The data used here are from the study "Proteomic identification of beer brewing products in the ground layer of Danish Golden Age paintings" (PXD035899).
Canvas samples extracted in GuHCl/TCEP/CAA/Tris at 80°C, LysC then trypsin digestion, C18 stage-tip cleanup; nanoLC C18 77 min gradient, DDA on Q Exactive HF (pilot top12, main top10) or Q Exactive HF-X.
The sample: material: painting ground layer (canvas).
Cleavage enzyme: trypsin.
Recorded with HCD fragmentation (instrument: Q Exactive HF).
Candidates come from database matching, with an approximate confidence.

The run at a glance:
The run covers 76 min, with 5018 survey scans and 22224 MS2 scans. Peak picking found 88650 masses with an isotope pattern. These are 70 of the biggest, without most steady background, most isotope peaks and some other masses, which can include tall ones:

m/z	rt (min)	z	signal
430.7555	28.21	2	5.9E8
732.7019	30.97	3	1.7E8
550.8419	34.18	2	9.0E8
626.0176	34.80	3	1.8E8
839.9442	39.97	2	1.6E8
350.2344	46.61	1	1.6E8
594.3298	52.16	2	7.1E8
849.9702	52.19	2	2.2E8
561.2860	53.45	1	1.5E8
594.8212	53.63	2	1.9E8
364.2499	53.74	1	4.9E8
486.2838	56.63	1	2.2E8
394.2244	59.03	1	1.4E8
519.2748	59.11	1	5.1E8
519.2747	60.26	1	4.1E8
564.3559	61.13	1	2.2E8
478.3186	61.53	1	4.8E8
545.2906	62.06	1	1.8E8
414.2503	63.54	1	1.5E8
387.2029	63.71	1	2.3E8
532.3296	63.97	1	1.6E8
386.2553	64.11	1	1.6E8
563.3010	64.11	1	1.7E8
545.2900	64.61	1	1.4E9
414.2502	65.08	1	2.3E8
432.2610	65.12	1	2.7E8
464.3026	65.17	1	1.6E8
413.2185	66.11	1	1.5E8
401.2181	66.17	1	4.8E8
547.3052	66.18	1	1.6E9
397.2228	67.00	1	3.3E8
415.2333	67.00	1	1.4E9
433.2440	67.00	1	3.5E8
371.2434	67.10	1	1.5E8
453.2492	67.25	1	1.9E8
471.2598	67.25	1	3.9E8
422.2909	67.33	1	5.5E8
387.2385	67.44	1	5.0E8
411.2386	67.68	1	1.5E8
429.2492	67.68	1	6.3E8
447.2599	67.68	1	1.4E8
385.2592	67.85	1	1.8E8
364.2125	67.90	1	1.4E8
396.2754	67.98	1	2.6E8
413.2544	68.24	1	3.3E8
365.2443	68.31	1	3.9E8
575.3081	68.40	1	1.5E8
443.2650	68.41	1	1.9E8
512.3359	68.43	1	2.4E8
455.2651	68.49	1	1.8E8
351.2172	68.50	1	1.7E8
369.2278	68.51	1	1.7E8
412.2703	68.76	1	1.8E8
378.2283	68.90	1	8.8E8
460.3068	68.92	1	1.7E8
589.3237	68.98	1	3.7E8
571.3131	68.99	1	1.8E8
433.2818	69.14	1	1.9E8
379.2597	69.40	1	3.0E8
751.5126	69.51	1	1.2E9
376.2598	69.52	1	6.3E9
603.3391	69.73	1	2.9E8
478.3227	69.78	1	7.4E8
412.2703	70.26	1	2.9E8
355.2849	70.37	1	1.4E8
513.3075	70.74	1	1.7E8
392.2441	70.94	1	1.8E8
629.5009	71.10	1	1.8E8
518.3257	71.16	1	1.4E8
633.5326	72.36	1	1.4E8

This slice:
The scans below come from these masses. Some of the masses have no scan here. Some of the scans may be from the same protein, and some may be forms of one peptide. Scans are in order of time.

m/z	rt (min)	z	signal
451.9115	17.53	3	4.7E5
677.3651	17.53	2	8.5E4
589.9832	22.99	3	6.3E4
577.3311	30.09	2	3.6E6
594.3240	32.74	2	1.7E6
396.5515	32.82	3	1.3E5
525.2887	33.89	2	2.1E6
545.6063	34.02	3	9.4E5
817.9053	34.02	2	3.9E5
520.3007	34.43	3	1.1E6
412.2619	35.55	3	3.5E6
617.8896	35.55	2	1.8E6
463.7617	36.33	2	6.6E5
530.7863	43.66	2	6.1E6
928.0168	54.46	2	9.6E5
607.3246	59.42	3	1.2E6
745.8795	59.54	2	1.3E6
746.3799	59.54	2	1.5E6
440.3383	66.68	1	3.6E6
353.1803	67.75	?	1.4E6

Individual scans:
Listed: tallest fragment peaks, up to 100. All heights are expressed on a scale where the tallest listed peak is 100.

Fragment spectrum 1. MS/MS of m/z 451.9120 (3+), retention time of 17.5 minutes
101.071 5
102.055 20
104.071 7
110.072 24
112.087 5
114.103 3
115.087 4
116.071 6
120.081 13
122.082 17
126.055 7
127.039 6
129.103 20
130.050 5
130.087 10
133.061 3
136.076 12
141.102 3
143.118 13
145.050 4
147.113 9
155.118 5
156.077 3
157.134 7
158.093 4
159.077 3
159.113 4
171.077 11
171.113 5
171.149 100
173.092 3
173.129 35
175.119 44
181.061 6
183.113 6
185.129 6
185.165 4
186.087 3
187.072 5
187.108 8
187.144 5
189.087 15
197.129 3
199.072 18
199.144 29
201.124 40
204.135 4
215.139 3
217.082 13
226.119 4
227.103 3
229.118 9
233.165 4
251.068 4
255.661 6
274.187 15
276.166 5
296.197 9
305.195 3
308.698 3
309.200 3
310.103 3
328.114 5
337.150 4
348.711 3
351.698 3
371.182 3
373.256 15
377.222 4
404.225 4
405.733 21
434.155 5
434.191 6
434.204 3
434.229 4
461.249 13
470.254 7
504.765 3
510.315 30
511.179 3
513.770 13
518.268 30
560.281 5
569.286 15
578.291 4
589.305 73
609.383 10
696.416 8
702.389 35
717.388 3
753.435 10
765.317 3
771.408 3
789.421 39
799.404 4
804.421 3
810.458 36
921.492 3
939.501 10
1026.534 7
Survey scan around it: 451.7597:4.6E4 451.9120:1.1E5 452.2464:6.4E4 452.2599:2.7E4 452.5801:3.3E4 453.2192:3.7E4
Possible peptides:
1. VVESEGGSVHVVR, 99%
Protein: Cupin type-1 domain-containing protein (CFC21_052148, A0A9R1G9Z5, Triticum aestivum)
Ions assigned: 175.119: y1 +R, 274.187: y2 +V, 373.256: y3 +V, 510.315: y4 +H, 255.661: y4++, 609.383: y5 +V, 305.195: y5++, 696.416: y6 +S, 348.711: y6++, 753.435: y7 +G, 377.222: y7++, 810.458: y8 +G, 405.733: y8++, 939.501: y9 +E, 470.254: y9++, 1026.534: y10 +S, 513.770: y10++, 578.291: y11++ +E, 199.144: b2 +VV, 158.093: y1-NH3, 921.492: y9-H2O, 461.249: y9-H2O++, 504.765: y10-H2O++, 569.286: y11-H2O++, 171.149: a2, 102.055: imm(E), 110.072: imm(H), 112.087: imm(R-NH3)

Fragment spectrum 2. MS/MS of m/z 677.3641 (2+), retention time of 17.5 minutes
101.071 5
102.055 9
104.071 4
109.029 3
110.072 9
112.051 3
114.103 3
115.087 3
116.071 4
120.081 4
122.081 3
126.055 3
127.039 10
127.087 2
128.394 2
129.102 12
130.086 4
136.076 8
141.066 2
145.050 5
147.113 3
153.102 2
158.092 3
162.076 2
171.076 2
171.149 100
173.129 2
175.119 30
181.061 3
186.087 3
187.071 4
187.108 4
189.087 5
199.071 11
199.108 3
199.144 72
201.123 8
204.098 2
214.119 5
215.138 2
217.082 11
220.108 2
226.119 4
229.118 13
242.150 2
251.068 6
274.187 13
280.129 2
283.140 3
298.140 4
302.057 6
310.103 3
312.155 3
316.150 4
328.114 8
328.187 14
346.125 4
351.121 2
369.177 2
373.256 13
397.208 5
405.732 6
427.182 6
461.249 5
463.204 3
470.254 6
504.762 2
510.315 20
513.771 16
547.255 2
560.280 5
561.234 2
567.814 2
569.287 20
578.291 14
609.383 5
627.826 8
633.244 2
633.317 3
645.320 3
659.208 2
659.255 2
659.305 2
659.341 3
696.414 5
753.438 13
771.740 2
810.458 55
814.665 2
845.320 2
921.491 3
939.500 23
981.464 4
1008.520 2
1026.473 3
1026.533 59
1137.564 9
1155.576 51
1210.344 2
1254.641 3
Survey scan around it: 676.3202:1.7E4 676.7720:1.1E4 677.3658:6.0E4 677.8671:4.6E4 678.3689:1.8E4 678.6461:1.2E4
Same neutral mass as scan 1, in a different charge state and at about the same time. Shared peaks include that scan's y7, y8, y8++, y9, y9++, y10, y10++ and y11++.
Possible peptides:
1. VVESEGGSVHVVR, 99%
Protein: Cupin type-1 domain-containing protein (CFC21_052148, A0A9R1G9Z5, Triticum aestivum)
Ions assigned: 175.119: y1 +R, 274.187: y2 +V, 373.256: y3 +V, 510.315: y4 +H, 609.383: y5 +V, 696.414: y6 +S, 753.438: y7 +G, 810.458: y8 +G, 405.732: y8++, 939.500: y9 +E, 470.254: y9++, 1026.533: y10 +S, 513.771: y10++, 1155.576: y11 +E, 578.291: y11++, 1254.641: y12 +V, 627.826: y12++, 199.144: b2 +VV, 328.187: b3 +E, 981.464: b10, 158.092: y1-NH3, 921.491: y9-H2O, 461.249: y9-H2O++, 1008.520: y10-H2O, 504.762: y10-H2O++, 1137.564: y11-H2O, 569.287: y11-H2O++, 397.208: b4-H2O, 171.149: a2, 187.071: internal-EG, 187.108: internal-SV, 189.087: internal-ES-CO, 199.071: internal-ES-H2O, 201.123: internal-VE-CO, 217.082: internal-ES, 229.118: internal-VE, 298.140: internal-VES-H2O, 316.150: internal-VES, 328.114: internal-ESE-H2O, 346.125: internal-ESE, 102.055: imm(E), 110.072: imm(H)

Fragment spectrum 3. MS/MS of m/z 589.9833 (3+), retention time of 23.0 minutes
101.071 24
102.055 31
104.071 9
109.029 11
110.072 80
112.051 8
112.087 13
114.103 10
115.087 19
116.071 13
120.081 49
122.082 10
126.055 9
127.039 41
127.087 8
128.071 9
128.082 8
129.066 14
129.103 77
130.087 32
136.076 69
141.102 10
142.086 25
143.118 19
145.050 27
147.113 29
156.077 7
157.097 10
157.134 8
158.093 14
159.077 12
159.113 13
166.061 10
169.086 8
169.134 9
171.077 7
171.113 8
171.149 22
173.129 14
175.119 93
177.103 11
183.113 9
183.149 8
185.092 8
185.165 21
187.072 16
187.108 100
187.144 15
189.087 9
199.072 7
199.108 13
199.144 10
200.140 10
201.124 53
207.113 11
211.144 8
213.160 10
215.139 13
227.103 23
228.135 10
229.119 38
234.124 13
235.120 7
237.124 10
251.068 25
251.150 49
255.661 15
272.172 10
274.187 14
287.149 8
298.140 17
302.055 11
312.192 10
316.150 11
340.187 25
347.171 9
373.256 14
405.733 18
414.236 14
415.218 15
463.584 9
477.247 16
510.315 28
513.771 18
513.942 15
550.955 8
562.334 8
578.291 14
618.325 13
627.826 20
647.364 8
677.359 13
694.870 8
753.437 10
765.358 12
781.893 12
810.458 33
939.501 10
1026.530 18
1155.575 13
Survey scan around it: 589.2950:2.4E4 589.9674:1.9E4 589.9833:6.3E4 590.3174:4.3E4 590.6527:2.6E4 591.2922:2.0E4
Relative to scan 1, this peptide measures about 414.21 Da heavier. Recurring here: that scan's y4++, y7, y8, y8++, y9, y10, y10++ and y11++. Shifted by that mass, divided by the ion's charge: that scan's y9++ to 677.359 (y13++ here).
Possible peptides:
1. VEK[Carboxymethyl]VVESEGGSVHVVR, 75%
Protein: Cupin type-1 domain-containing protein (CFC21_052148, A0A9R1G9Z5, Triticum aestivum), if the peptide is right
Ions assigned: 175.119: y1 +R, 274.187: y2 +V, 373.256: y3 +V, 510.315: y4 +H, 255.661: y4++, 753.437: y7 +GSV, 810.458: y8 +G, 405.733: y8++, 939.501: y9 +E, 1026.530: y10 +S, 513.771: y10++, 1155.575: y11 +E, 578.291: y11++, 627.826: y12++ +V, 677.359: y13++ +V, 513.942: y14+++ +K[Carboxymethyl], 229.119: b2 +VE, 415.218: b3 +K[Carboxymethyl], 158.093: y1-NH3, 199.108: b3-H2O++, 201.124: a2, 298.140: internal-VES-H2O, 316.150: internal-VES, 102.055: imm(E), 110.072: imm(H), 112.087: imm(R-NH3)

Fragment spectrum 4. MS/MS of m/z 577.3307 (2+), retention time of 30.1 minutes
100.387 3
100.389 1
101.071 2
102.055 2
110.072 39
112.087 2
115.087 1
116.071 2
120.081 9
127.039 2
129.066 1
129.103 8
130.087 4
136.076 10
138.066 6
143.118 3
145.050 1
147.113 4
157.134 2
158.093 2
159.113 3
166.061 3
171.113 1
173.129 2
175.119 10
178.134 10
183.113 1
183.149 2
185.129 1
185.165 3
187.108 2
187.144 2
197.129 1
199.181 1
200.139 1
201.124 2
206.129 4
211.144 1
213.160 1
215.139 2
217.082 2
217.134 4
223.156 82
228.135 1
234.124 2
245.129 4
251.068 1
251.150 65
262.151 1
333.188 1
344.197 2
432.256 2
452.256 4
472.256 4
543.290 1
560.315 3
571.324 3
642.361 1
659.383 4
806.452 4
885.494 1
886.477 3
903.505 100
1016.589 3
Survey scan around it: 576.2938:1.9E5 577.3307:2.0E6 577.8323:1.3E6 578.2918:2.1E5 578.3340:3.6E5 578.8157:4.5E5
Possible peptides:
1. HLPFVQVASR, 99%
Protein: Cupin type-1 domain-containing protein (CFC21_052148, A0A9R1G9Z5, Triticum aestivum)
Ions assigned: 175.119: y1 +R, 262.151: y2 +S, 333.188: y3 +A, 432.256: y4 +V, 560.315: y5 +Q, 659.383: y6 +V, 806.452: y7 +F, 903.505: y8 +P, 452.256: y8++, 1016.589: y9 +L, 251.150: b2 +HL, 158.093: y1-NH3, 543.290: y5-NH3, 642.361: y6-NH3, 885.494: y8-H2O, 886.477: y8-NH3, 223.156: a2, 143.118: internal-VA-CO, 171.113: internal-VA, 183.149: internal-LP-CO, 200.139: internal-VQ-CO, 211.144: internal-LP, 217.134: internal-PF-CO, 228.135: internal-VQ, 245.129: internal-PF, 344.197: internal-PFV, 472.256: internal-PFVQ, 571.324: internal-PFVQV, 101.071: imm(Q), 110.072: imm(H), 112.087: imm(R-NH3), 120.081: imm(F)

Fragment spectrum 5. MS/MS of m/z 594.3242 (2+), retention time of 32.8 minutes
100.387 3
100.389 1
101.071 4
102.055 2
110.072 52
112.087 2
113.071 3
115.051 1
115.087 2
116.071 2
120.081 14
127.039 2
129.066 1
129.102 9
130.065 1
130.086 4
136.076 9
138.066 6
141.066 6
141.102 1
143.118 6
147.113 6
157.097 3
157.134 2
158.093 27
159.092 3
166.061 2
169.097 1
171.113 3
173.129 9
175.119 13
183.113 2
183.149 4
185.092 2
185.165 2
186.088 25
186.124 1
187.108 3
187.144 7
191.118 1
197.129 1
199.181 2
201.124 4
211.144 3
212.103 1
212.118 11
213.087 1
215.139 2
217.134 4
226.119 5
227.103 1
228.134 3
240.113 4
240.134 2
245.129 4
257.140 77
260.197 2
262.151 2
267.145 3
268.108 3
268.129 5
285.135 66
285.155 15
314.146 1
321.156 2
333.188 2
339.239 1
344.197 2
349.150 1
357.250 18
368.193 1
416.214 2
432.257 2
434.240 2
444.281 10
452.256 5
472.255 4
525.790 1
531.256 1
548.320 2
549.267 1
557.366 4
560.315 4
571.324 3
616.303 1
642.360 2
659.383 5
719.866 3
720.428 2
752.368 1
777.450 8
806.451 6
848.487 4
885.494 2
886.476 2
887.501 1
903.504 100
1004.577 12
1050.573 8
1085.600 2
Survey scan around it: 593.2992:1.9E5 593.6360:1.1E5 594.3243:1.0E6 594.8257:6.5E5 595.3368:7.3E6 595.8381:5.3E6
Possible peptides:
1. HFPFVQVASR, 99%
Protein: a variant or close relative of Cupin type-1 domain-containing protein (CFC21_052148, A0A9R1G9Z5, Triticum aestivum)
Ions assigned: 175.119: y1 +R, 262.151: y2 +S, 333.188: y3 +A, 432.257: y4 +V, 560.315: y5 +Q, 659.383: y6 +V, 806.451: y7 +F, 903.504: y8 +P, 452.256: y8++, 1050.573: y9 +F, 525.790: y9++, 285.135: b2 +HF, 158.093: y1-NH3, 642.360: y6-NH3, 885.494: y8-H2O, 886.476: y8-NH3, 257.140: a2, 143.118: internal-VA-CO, 171.113: internal-VA, 217.134: internal-FP-CO, 228.134: internal-VQ, 245.129: internal-FP, 344.197: internal-PFV, 472.255: internal-PFVQ, 571.324: internal-PFVQV, 101.071: imm(Q), 110.072: imm(H), 112.087: imm(R-NH3), 120.081: imm(F)

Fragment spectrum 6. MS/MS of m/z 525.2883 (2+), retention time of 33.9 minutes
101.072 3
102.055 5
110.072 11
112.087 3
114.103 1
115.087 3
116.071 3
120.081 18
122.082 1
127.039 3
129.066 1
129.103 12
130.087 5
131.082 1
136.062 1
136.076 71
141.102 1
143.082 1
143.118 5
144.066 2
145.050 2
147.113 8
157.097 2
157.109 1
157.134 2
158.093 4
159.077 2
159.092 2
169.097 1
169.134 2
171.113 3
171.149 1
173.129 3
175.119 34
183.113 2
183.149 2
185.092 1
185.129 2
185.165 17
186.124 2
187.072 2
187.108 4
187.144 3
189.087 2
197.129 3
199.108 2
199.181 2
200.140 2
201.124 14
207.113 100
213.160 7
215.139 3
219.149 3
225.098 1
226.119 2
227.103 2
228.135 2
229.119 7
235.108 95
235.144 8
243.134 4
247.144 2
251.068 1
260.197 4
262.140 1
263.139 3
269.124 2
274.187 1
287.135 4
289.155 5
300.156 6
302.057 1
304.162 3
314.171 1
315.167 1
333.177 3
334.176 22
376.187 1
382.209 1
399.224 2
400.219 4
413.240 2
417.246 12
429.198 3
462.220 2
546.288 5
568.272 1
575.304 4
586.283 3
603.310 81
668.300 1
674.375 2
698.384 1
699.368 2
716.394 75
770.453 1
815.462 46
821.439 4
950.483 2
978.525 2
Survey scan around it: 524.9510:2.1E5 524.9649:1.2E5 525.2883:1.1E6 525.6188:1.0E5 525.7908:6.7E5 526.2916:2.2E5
Possible peptides:
1. AYVLGELER, 99%
Protein: NADPH dehydrogenase 2 (OYE2, Q03558, Saccharomyces cerevisiae)
Ions assigned: 175.119: y1 +R, 304.162: y2 +E, 417.246: y3 +L, 546.288: y4 +E, 603.310: y5 +G, 716.394: y6 +L, 815.462: y7 +V, 978.525: y8 +Y, 235.108: b2 +AY, 334.176: b3 +V, 157.109: y1-H2O, 158.093: y1-NH3, 287.135: y2-NH3, 400.219: y3-NH3, 586.283: y5-NH3, 698.384: y6-H2O, 699.368: y6-NH3, 207.113: a2, 143.118: internal-LG-CO, 159.077: internal-GE-CO, 171.113: internal-LG, 185.165: internal-VL-CO, 187.072: internal-GE, 213.160: internal-VL, 215.139: internal-EL-CO, 235.144: internal-YV-CO, 243.134: internal-EL, 263.139: internal-YV, 300.156: internal-LGE, 399.224: internal-VLGE, 413.240: internal-LGEL, 429.198: internal-GELE, 102.055: imm(E), 112.087: imm(R-NH3), 136.076: imm(Y)

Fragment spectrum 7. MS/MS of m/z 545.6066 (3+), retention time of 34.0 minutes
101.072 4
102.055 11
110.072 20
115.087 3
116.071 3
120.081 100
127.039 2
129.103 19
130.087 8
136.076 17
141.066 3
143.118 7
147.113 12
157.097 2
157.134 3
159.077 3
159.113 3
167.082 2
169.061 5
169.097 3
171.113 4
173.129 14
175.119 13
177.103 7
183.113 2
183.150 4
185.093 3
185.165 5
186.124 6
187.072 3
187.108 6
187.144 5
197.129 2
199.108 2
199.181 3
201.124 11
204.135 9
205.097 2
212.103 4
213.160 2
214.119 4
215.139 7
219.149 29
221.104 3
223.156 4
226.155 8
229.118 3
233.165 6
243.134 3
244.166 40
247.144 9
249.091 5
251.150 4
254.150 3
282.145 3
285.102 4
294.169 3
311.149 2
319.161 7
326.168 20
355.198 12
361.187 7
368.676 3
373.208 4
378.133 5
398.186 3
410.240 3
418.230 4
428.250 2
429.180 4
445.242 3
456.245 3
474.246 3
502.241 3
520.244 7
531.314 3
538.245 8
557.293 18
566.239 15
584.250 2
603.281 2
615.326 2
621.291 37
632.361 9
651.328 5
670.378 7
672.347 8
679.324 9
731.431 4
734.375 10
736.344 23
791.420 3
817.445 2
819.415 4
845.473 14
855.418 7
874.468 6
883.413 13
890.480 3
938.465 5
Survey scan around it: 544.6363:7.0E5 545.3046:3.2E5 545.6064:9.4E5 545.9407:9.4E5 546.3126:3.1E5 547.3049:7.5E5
Possible peptides:
1. EGLM[Oxidation]HIGFITM[Oxidation]EPK, 99%
Protein: Cupin type-1 domain-containing protein (CFC21_052148, A0A9R1G9Z5, Triticum aestivum)
Ions assigned: 147.113: y1 +K, 244.166: y2 +P, 373.208: y3 +E, 187.108: y3++, 520.244: y4 +M[Oxidation], 621.291: y5 +T, 311.149: y5++, 734.375: y6 +I, 938.465: y8 +GF, 187.072: b2 +EG, 584.250: b5 +LM[Oxidation]H, 129.103: y1-H2O, 130.087: y1-NH3, 226.155: y2-H2O, 355.198: y3-H2O, 456.245: y4-CH4SO, 557.293: y5-CH4SO, 603.281: y5-H2O, 670.378: y6-CH4SO, 817.445: y7-CH4SO, 874.468: y8-CH4SO, 169.061: b2-H2O, 282.145: b3-H2O, 429.180: b4-H2O, 566.239: b5-H2O, 679.324: b6-H2O, 736.344: b7-H2O, 368.676: b7-H2O++, 883.413: b8-H2O, 102.055: a1, 159.077: a2, 143.118: internal-GL-CO, 171.113: internal-GL, 177.103: internal-GF-CO, 187.144: internal-IT-CO, 197.129: internal-IT-H2O, 205.097: internal-GF, 215.139: internal-IT, 223.156: internal-HI-CO, 249.091: internal-TM[Oxidation], 251.150: internal-HI, 285.102: internal-M[Oxidation]H, 378.133: internal-TM[Oxidation]E, 398.186: internal-LM[Oxidation]H, 110.072: imm(H), 120.081: imm(F)

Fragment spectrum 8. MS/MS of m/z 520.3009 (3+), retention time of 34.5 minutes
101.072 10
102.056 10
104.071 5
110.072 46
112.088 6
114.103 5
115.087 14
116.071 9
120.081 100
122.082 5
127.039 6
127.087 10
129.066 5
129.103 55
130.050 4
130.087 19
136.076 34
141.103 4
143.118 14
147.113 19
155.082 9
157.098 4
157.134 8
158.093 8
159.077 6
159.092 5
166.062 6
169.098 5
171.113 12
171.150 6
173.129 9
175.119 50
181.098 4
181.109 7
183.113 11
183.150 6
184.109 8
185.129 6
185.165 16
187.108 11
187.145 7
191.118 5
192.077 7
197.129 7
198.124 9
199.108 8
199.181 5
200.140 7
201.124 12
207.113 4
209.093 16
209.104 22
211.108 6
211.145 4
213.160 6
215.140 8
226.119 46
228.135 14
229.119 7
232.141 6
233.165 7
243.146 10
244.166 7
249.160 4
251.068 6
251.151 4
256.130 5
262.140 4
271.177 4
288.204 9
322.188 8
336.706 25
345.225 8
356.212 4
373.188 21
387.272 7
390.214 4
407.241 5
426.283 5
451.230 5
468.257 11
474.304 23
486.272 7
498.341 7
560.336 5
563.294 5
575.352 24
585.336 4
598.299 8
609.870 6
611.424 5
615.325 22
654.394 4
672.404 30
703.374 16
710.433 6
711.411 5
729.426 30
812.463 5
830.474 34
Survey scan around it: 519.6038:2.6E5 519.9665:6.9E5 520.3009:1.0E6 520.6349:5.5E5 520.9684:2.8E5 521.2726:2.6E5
Possible peptides:
1. NKPQFLTGPTSVLR selected as M+1, 99%
Protein: Cupin type-1 domain-containing protein (CFC21_052148, A0A9R1G9Z5, Triticum aestivum)
Ions assigned: 175.119: y1 +R, 288.204: y2 +L, 387.272: y3 +V, 474.304: y4 +S, 575.352: y5 +T, 672.404: y6 +P, 336.706: y6++, 729.426: y7 +G, 830.474: y8 +T, 243.146: b2 +NK, 468.257: b4 +PQ, 615.325: b5 +F, 158.093: y1-NH3, 271.177: y2-NH3, 654.394: y6-H2O, 711.411: y7-H2O, 356.212: y7-H2O++, 812.463: y8-H2O, 226.119: b2-NH3, 322.188: b3-H2O, 451.230: b4-NH3, 598.299: b5-NH3, 256.130: internal-TGP, 373.188: internal-PQF, 486.272: internal-PQFL, 101.072: imm(Q), 112.088: imm(R-NH3), 120.081: imm(F)

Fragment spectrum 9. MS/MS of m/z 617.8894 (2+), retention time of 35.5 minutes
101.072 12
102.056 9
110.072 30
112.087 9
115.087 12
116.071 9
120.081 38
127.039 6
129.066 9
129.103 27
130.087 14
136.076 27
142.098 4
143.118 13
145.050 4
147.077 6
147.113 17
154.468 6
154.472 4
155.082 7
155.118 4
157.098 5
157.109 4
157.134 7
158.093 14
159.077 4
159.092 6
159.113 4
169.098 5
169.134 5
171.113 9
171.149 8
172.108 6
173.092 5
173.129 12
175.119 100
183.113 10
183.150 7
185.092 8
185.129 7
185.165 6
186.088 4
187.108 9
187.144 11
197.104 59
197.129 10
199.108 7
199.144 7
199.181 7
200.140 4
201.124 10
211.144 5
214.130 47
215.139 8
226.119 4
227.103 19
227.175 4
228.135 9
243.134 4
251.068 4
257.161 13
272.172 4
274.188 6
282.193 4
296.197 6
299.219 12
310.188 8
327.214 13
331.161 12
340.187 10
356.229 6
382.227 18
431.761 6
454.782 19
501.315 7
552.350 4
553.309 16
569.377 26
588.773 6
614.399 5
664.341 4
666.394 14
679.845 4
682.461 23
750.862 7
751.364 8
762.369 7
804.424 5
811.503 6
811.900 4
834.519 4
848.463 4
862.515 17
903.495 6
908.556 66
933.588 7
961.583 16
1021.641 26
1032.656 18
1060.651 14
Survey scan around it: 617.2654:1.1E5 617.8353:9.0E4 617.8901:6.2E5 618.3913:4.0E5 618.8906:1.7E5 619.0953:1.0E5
Possible peptides:
1. GRLPEVPIVVR, 99%
Protein: Predicted protein (F2D0Z7, Hordeum vulgare)
Ions assigned: 175.119: y1 +R, 274.188: y2 +V, 682.461: y6, 811.503: y7 +E, 908.556: y8 +P, 454.782: y8++, 1021.641: y9 +L, 214.130: b2 +GR, 327.214: b3 +L, 553.309: b5 +PE, 862.515: b8 +VPI, 431.761: b8++, 961.583: b9 +V, 1060.651: b10 +V, 157.109: y1-H2O, 158.093: y1-NH3, 257.161: y2-NH3, 356.229: y3-NH3, 197.104: b2-NH3, 310.188: b3-NH3, 299.219: a3, 834.519: a8, 933.588: a9, 1032.656: a10, 169.134: internal-VP-CO, 171.149: internal-VV-CO, 183.150: internal-LP-CO, 197.129: internal-VP, 199.108: internal-PE-CO, 199.144: internal-VV, 211.144: internal-LP, 227.103: internal-PE, 340.187: internal-LPE, 102.056: imm(E), 112.087: imm(R-NH3)

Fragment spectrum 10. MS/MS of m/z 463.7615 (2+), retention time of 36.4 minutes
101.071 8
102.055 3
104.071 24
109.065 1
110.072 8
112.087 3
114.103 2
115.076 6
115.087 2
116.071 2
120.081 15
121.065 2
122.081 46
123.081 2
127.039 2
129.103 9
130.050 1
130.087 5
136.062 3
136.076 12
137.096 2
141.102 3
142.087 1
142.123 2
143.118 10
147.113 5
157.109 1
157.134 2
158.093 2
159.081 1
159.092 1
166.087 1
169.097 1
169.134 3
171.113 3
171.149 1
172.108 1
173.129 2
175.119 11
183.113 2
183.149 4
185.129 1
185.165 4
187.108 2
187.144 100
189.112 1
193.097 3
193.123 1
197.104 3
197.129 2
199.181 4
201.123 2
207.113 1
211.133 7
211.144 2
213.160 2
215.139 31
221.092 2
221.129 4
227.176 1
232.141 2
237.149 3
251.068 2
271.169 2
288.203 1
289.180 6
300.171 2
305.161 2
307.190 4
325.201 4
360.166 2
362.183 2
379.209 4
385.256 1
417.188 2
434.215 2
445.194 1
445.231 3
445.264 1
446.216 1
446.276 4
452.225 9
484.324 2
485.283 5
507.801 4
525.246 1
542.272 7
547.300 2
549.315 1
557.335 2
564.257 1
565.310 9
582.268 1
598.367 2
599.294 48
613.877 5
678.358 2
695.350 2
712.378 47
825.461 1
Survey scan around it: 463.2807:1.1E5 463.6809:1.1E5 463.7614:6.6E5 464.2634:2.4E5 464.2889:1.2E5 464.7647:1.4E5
Possible peptides:
1. TLIGYGRF, 99%
Protein: NADPH dehydrogenase 2 (OYE2, Q03558, Saccharomyces cerevisiae) (or a close relative)
Ions assigned: 166.087: y1 +F, 379.209: y3 +GR, 542.272: y4 +Y, 599.294: y5 +G, 712.378: y6 +I, 825.461: y7 +L, 215.139: b2 +TL, 305.161: y2-NH3, 362.183: y3-NH3, 525.246: y4-NH3, 582.268: y5-NH3, 695.350: y6-NH3, 197.129: b2-H2O, 187.144: a2, 143.118: internal-IG-CO, 171.113: internal-IG, 193.097: internal-GY-CO, 199.181: internal-LI-CO, 221.092: internal-GY, 227.176: internal-LI, 434.215: internal-GYGR, 112.087: imm(R-NH3), 120.081: imm(F), 136.076: imm(Y)

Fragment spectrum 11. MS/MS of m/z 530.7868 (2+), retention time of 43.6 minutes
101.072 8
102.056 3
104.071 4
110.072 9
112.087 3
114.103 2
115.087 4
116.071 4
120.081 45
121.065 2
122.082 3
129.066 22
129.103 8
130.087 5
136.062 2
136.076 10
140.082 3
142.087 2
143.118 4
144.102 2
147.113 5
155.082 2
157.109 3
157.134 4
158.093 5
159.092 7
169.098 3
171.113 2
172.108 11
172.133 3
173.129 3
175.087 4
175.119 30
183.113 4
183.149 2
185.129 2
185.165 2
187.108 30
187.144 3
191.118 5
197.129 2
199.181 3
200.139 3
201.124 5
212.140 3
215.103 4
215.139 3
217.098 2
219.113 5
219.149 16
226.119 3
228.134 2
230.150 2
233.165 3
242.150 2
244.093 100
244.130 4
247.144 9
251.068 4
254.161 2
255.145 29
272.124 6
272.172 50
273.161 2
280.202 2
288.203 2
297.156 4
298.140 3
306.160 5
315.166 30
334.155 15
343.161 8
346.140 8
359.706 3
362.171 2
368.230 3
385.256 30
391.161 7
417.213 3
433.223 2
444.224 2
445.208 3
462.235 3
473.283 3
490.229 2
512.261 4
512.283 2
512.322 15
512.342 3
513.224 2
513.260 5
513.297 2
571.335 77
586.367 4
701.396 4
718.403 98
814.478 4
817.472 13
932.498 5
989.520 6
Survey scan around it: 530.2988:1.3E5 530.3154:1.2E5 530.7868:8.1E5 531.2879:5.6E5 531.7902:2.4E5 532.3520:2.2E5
Possible peptides:
1. AGDVFWIPR, 99%
Protein: Cupin type-1 domain-containing protein (CFC21_052148, A0A9R1G9Z5, Triticum aestivum)
Ions assigned: 175.119: y1 +R, 272.172: y2 +P, 385.256: y3 +I, 571.335: y4 +W, 718.403: y5 +F, 359.706: y5++, 817.472: y6 +V, 932.498: y7 +D, 989.520: y8 +G, 129.066: b2 +AG, 244.093: b3 +D, 343.161: b4 +V, 490.229: b5 +F, 157.109: y1-H2O, 158.093: y1-NH3, 254.161: y2-H2O, 255.145: y2-NH3, 368.230: y3-NH3, 101.072: a2, 315.166: a4, 462.235: a5, 187.108: internal-DV-CO, 215.103: internal-DV, 219.149: internal-VF-CO, 247.144: internal-VF, 272.124: internal-GDV, 306.160: internal-FW-CO, 334.155: internal-FW, 362.171: internal-DVF, 433.223: internal-VFW, 112.087: imm(R-NH3), 120.081: imm(F), 159.092: imm(W)

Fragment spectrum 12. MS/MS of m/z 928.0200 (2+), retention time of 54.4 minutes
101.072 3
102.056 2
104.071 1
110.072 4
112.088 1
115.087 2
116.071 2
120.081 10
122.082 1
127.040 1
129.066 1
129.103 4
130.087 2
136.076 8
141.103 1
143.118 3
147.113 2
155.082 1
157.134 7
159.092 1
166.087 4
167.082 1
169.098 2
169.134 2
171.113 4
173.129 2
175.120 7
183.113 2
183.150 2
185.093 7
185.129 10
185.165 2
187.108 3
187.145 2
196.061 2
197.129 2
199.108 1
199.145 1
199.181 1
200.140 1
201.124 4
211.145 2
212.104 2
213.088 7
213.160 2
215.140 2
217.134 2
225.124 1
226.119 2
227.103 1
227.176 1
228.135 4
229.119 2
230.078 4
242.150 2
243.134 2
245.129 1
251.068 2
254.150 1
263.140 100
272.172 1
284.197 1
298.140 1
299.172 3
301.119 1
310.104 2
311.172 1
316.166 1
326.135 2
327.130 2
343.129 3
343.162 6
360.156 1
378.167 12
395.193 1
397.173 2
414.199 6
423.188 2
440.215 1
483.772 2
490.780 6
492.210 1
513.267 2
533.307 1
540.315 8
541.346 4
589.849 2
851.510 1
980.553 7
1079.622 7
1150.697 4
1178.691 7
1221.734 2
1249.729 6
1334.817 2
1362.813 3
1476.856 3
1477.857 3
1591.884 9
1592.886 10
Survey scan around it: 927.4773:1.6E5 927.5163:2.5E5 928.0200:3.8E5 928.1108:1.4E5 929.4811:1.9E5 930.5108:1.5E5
Possible peptides: no confident match

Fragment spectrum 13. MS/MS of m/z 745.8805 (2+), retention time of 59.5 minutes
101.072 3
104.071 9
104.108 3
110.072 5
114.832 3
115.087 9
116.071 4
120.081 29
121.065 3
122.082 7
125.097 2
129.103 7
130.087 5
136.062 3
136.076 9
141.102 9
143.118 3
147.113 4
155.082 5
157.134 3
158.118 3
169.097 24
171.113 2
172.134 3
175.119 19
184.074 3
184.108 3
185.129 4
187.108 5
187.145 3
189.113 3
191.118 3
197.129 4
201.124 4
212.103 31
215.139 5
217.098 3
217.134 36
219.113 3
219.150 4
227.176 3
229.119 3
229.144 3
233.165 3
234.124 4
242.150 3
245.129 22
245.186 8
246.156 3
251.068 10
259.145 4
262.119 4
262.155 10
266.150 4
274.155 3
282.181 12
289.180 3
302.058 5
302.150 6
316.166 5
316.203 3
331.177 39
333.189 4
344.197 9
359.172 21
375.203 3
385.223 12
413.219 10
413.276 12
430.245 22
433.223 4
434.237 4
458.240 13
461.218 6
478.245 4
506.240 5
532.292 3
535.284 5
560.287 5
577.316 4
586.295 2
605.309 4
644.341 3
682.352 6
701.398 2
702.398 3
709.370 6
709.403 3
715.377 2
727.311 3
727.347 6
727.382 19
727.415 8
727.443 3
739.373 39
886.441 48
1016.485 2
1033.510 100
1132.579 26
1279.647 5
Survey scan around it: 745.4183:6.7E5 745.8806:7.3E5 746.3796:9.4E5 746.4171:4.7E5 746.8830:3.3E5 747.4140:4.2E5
Possible peptides:
1. GGPFVFFGFTTSAR, 99%
Protein: Cupin type-1 domain-containing protein (CFC21_052148, A0A9R1G9Z5, Triticum aestivum)
Ions assigned: 175.119: y1 +R, 246.156: y2 +A, 333.189: y3 +S, 434.237: y4 +T, 535.284: y5 +T, 682.352: y6 +F, 739.373: y7 +G, 886.441: y8 +F, 1033.510: y9 +F, 1132.579: y10 +V, 1279.647: y11 +F, 212.103: b3 +GGP, 359.172: b4 +F, 458.240: b5 +V, 605.309: b6 +F, 1016.485: y9-NH3, 184.108: a3, 331.177: a4, 430.245: a5, 577.316: a6, 155.082: internal-GP, 217.134: internal-PF-CO, 245.129: internal-PF, 302.150: internal-GPF, 344.197: internal-PFV, 120.081: imm(F)

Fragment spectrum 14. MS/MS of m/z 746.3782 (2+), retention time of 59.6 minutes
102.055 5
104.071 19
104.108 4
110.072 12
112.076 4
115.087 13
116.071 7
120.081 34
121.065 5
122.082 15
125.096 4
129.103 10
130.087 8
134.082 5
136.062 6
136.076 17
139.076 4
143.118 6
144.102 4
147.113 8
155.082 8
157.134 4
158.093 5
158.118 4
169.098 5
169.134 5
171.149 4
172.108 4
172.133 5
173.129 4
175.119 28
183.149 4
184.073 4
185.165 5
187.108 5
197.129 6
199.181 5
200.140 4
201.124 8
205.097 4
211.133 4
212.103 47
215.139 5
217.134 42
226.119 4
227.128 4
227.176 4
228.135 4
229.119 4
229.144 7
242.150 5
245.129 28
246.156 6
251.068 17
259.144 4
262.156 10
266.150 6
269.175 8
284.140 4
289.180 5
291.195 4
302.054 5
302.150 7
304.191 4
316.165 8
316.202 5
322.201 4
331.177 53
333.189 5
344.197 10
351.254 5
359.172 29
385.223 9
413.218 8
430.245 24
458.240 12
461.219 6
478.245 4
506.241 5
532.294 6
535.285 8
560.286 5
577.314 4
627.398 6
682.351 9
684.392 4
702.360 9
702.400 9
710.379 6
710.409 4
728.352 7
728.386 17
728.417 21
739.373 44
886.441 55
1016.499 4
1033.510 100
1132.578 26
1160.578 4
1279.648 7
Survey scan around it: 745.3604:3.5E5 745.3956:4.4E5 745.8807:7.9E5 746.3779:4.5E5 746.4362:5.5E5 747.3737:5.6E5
Possible peptides:
1. GGPFVFFGFTTSAR selected as M+1, 99%
Protein: Cupin type-1 domain-containing protein (CFC21_052148, A0A9R1G9Z5, Triticum aestivum)
Ions assigned: 175.119: y1 +R, 246.156: y2 +A, 333.189: y3 +S, 535.285: y5 +TT, 682.351: y6 +F, 739.373: y7 +G, 886.441: y8 +F, 1033.510: y9 +F, 1132.578: y10 +V, 1279.648: y11 +F, 212.103: b3 +GGP, 359.172: b4 +F, 458.240: b5 +V, 158.093: y1-NH3, 316.165: y3-NH3, 331.177: a4, 430.245: a5, 302.150: internal-GPF, 344.197: internal-PFV, 120.081: imm(F)

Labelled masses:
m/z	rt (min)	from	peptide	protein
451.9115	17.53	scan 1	VVESEGGSVHVVR	Cupin type-1 domain-containing protein (A0A9R1G9Z5)
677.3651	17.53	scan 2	VVESEGGSVHVVR	Cupin type-1 domain-containing protein (A0A9R1G9Z5)
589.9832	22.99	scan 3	VEK[Carboxymethyl]VVESEGGSVHVVR (uncertain)	Cupin type-1 domain-containing protein (A0A9R1G9Z5), if the peptide is right
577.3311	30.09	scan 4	HLPFVQVASR	Cupin type-1 domain-containing protein (A0A9R1G9Z5)
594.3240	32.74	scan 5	HFPFVQVASR	a variant or close relative of Cupin type-1 domain-containing protein (A0A9R1G9Z5)
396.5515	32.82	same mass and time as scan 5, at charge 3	HFPFVQVASR	a variant or close relative of Cupin type-1 domain-containing protein (A0A9R1G9Z5)
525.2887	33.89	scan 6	AYVLGELER	OYE2
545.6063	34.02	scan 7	EGLM[Oxidation]HIGFITM[Oxidation]EPK	Cupin type-1 domain-containing protein (A0A9R1G9Z5)
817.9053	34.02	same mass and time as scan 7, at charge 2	EGLM[Oxidation]HIGFITM[Oxidation]EPK	Cupin type-1 domain-containing protein (A0A9R1G9Z5)
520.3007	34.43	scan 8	NKPQFLTGPTSVLR selected as M+1	Cupin type-1 domain-containing protein (A0A9R1G9Z5)
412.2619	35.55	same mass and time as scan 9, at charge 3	GRLPEVPIVVR	Predicted protein (F2D0Z7)
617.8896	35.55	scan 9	GRLPEVPIVVR	Predicted protein (F2D0Z7)
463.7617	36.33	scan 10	TLIGYGRF	OYE2 (or a close relative)
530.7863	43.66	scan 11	AGDVFWIPR	Cupin type-1 domain-containing protein (A0A9R1G9Z5)
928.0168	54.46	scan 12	unassigned	-
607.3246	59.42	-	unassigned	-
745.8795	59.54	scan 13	GGPFVFFGFTTSAR	Cupin type-1 domain-containing protein (A0A9R1G9Z5)
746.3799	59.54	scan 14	GGPFVFFGFTTSAR selected as M+1	Cupin type-1 domain-containing protein (A0A9R1G9Z5)
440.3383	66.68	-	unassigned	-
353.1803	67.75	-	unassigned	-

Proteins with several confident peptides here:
- Scans 1, 2, 4, 5, 7, 8, 11, 13 and 14: 7 peptides of Cupin type-1 domain-containing protein (CFC21_052148, A0A9R1G9Z5, Triticum aestivum) or of its close relatives. Scan 3 may belong here too.
- Scans 6 and 10: 2 peptides of NADPH dehydrogenase 2 (OYE2, Q03558, Saccharomyces cerevisiae). These scans cover residues 267-275 and 343-350 of its 400 residues. 1 of the peptides could also come from a close relative.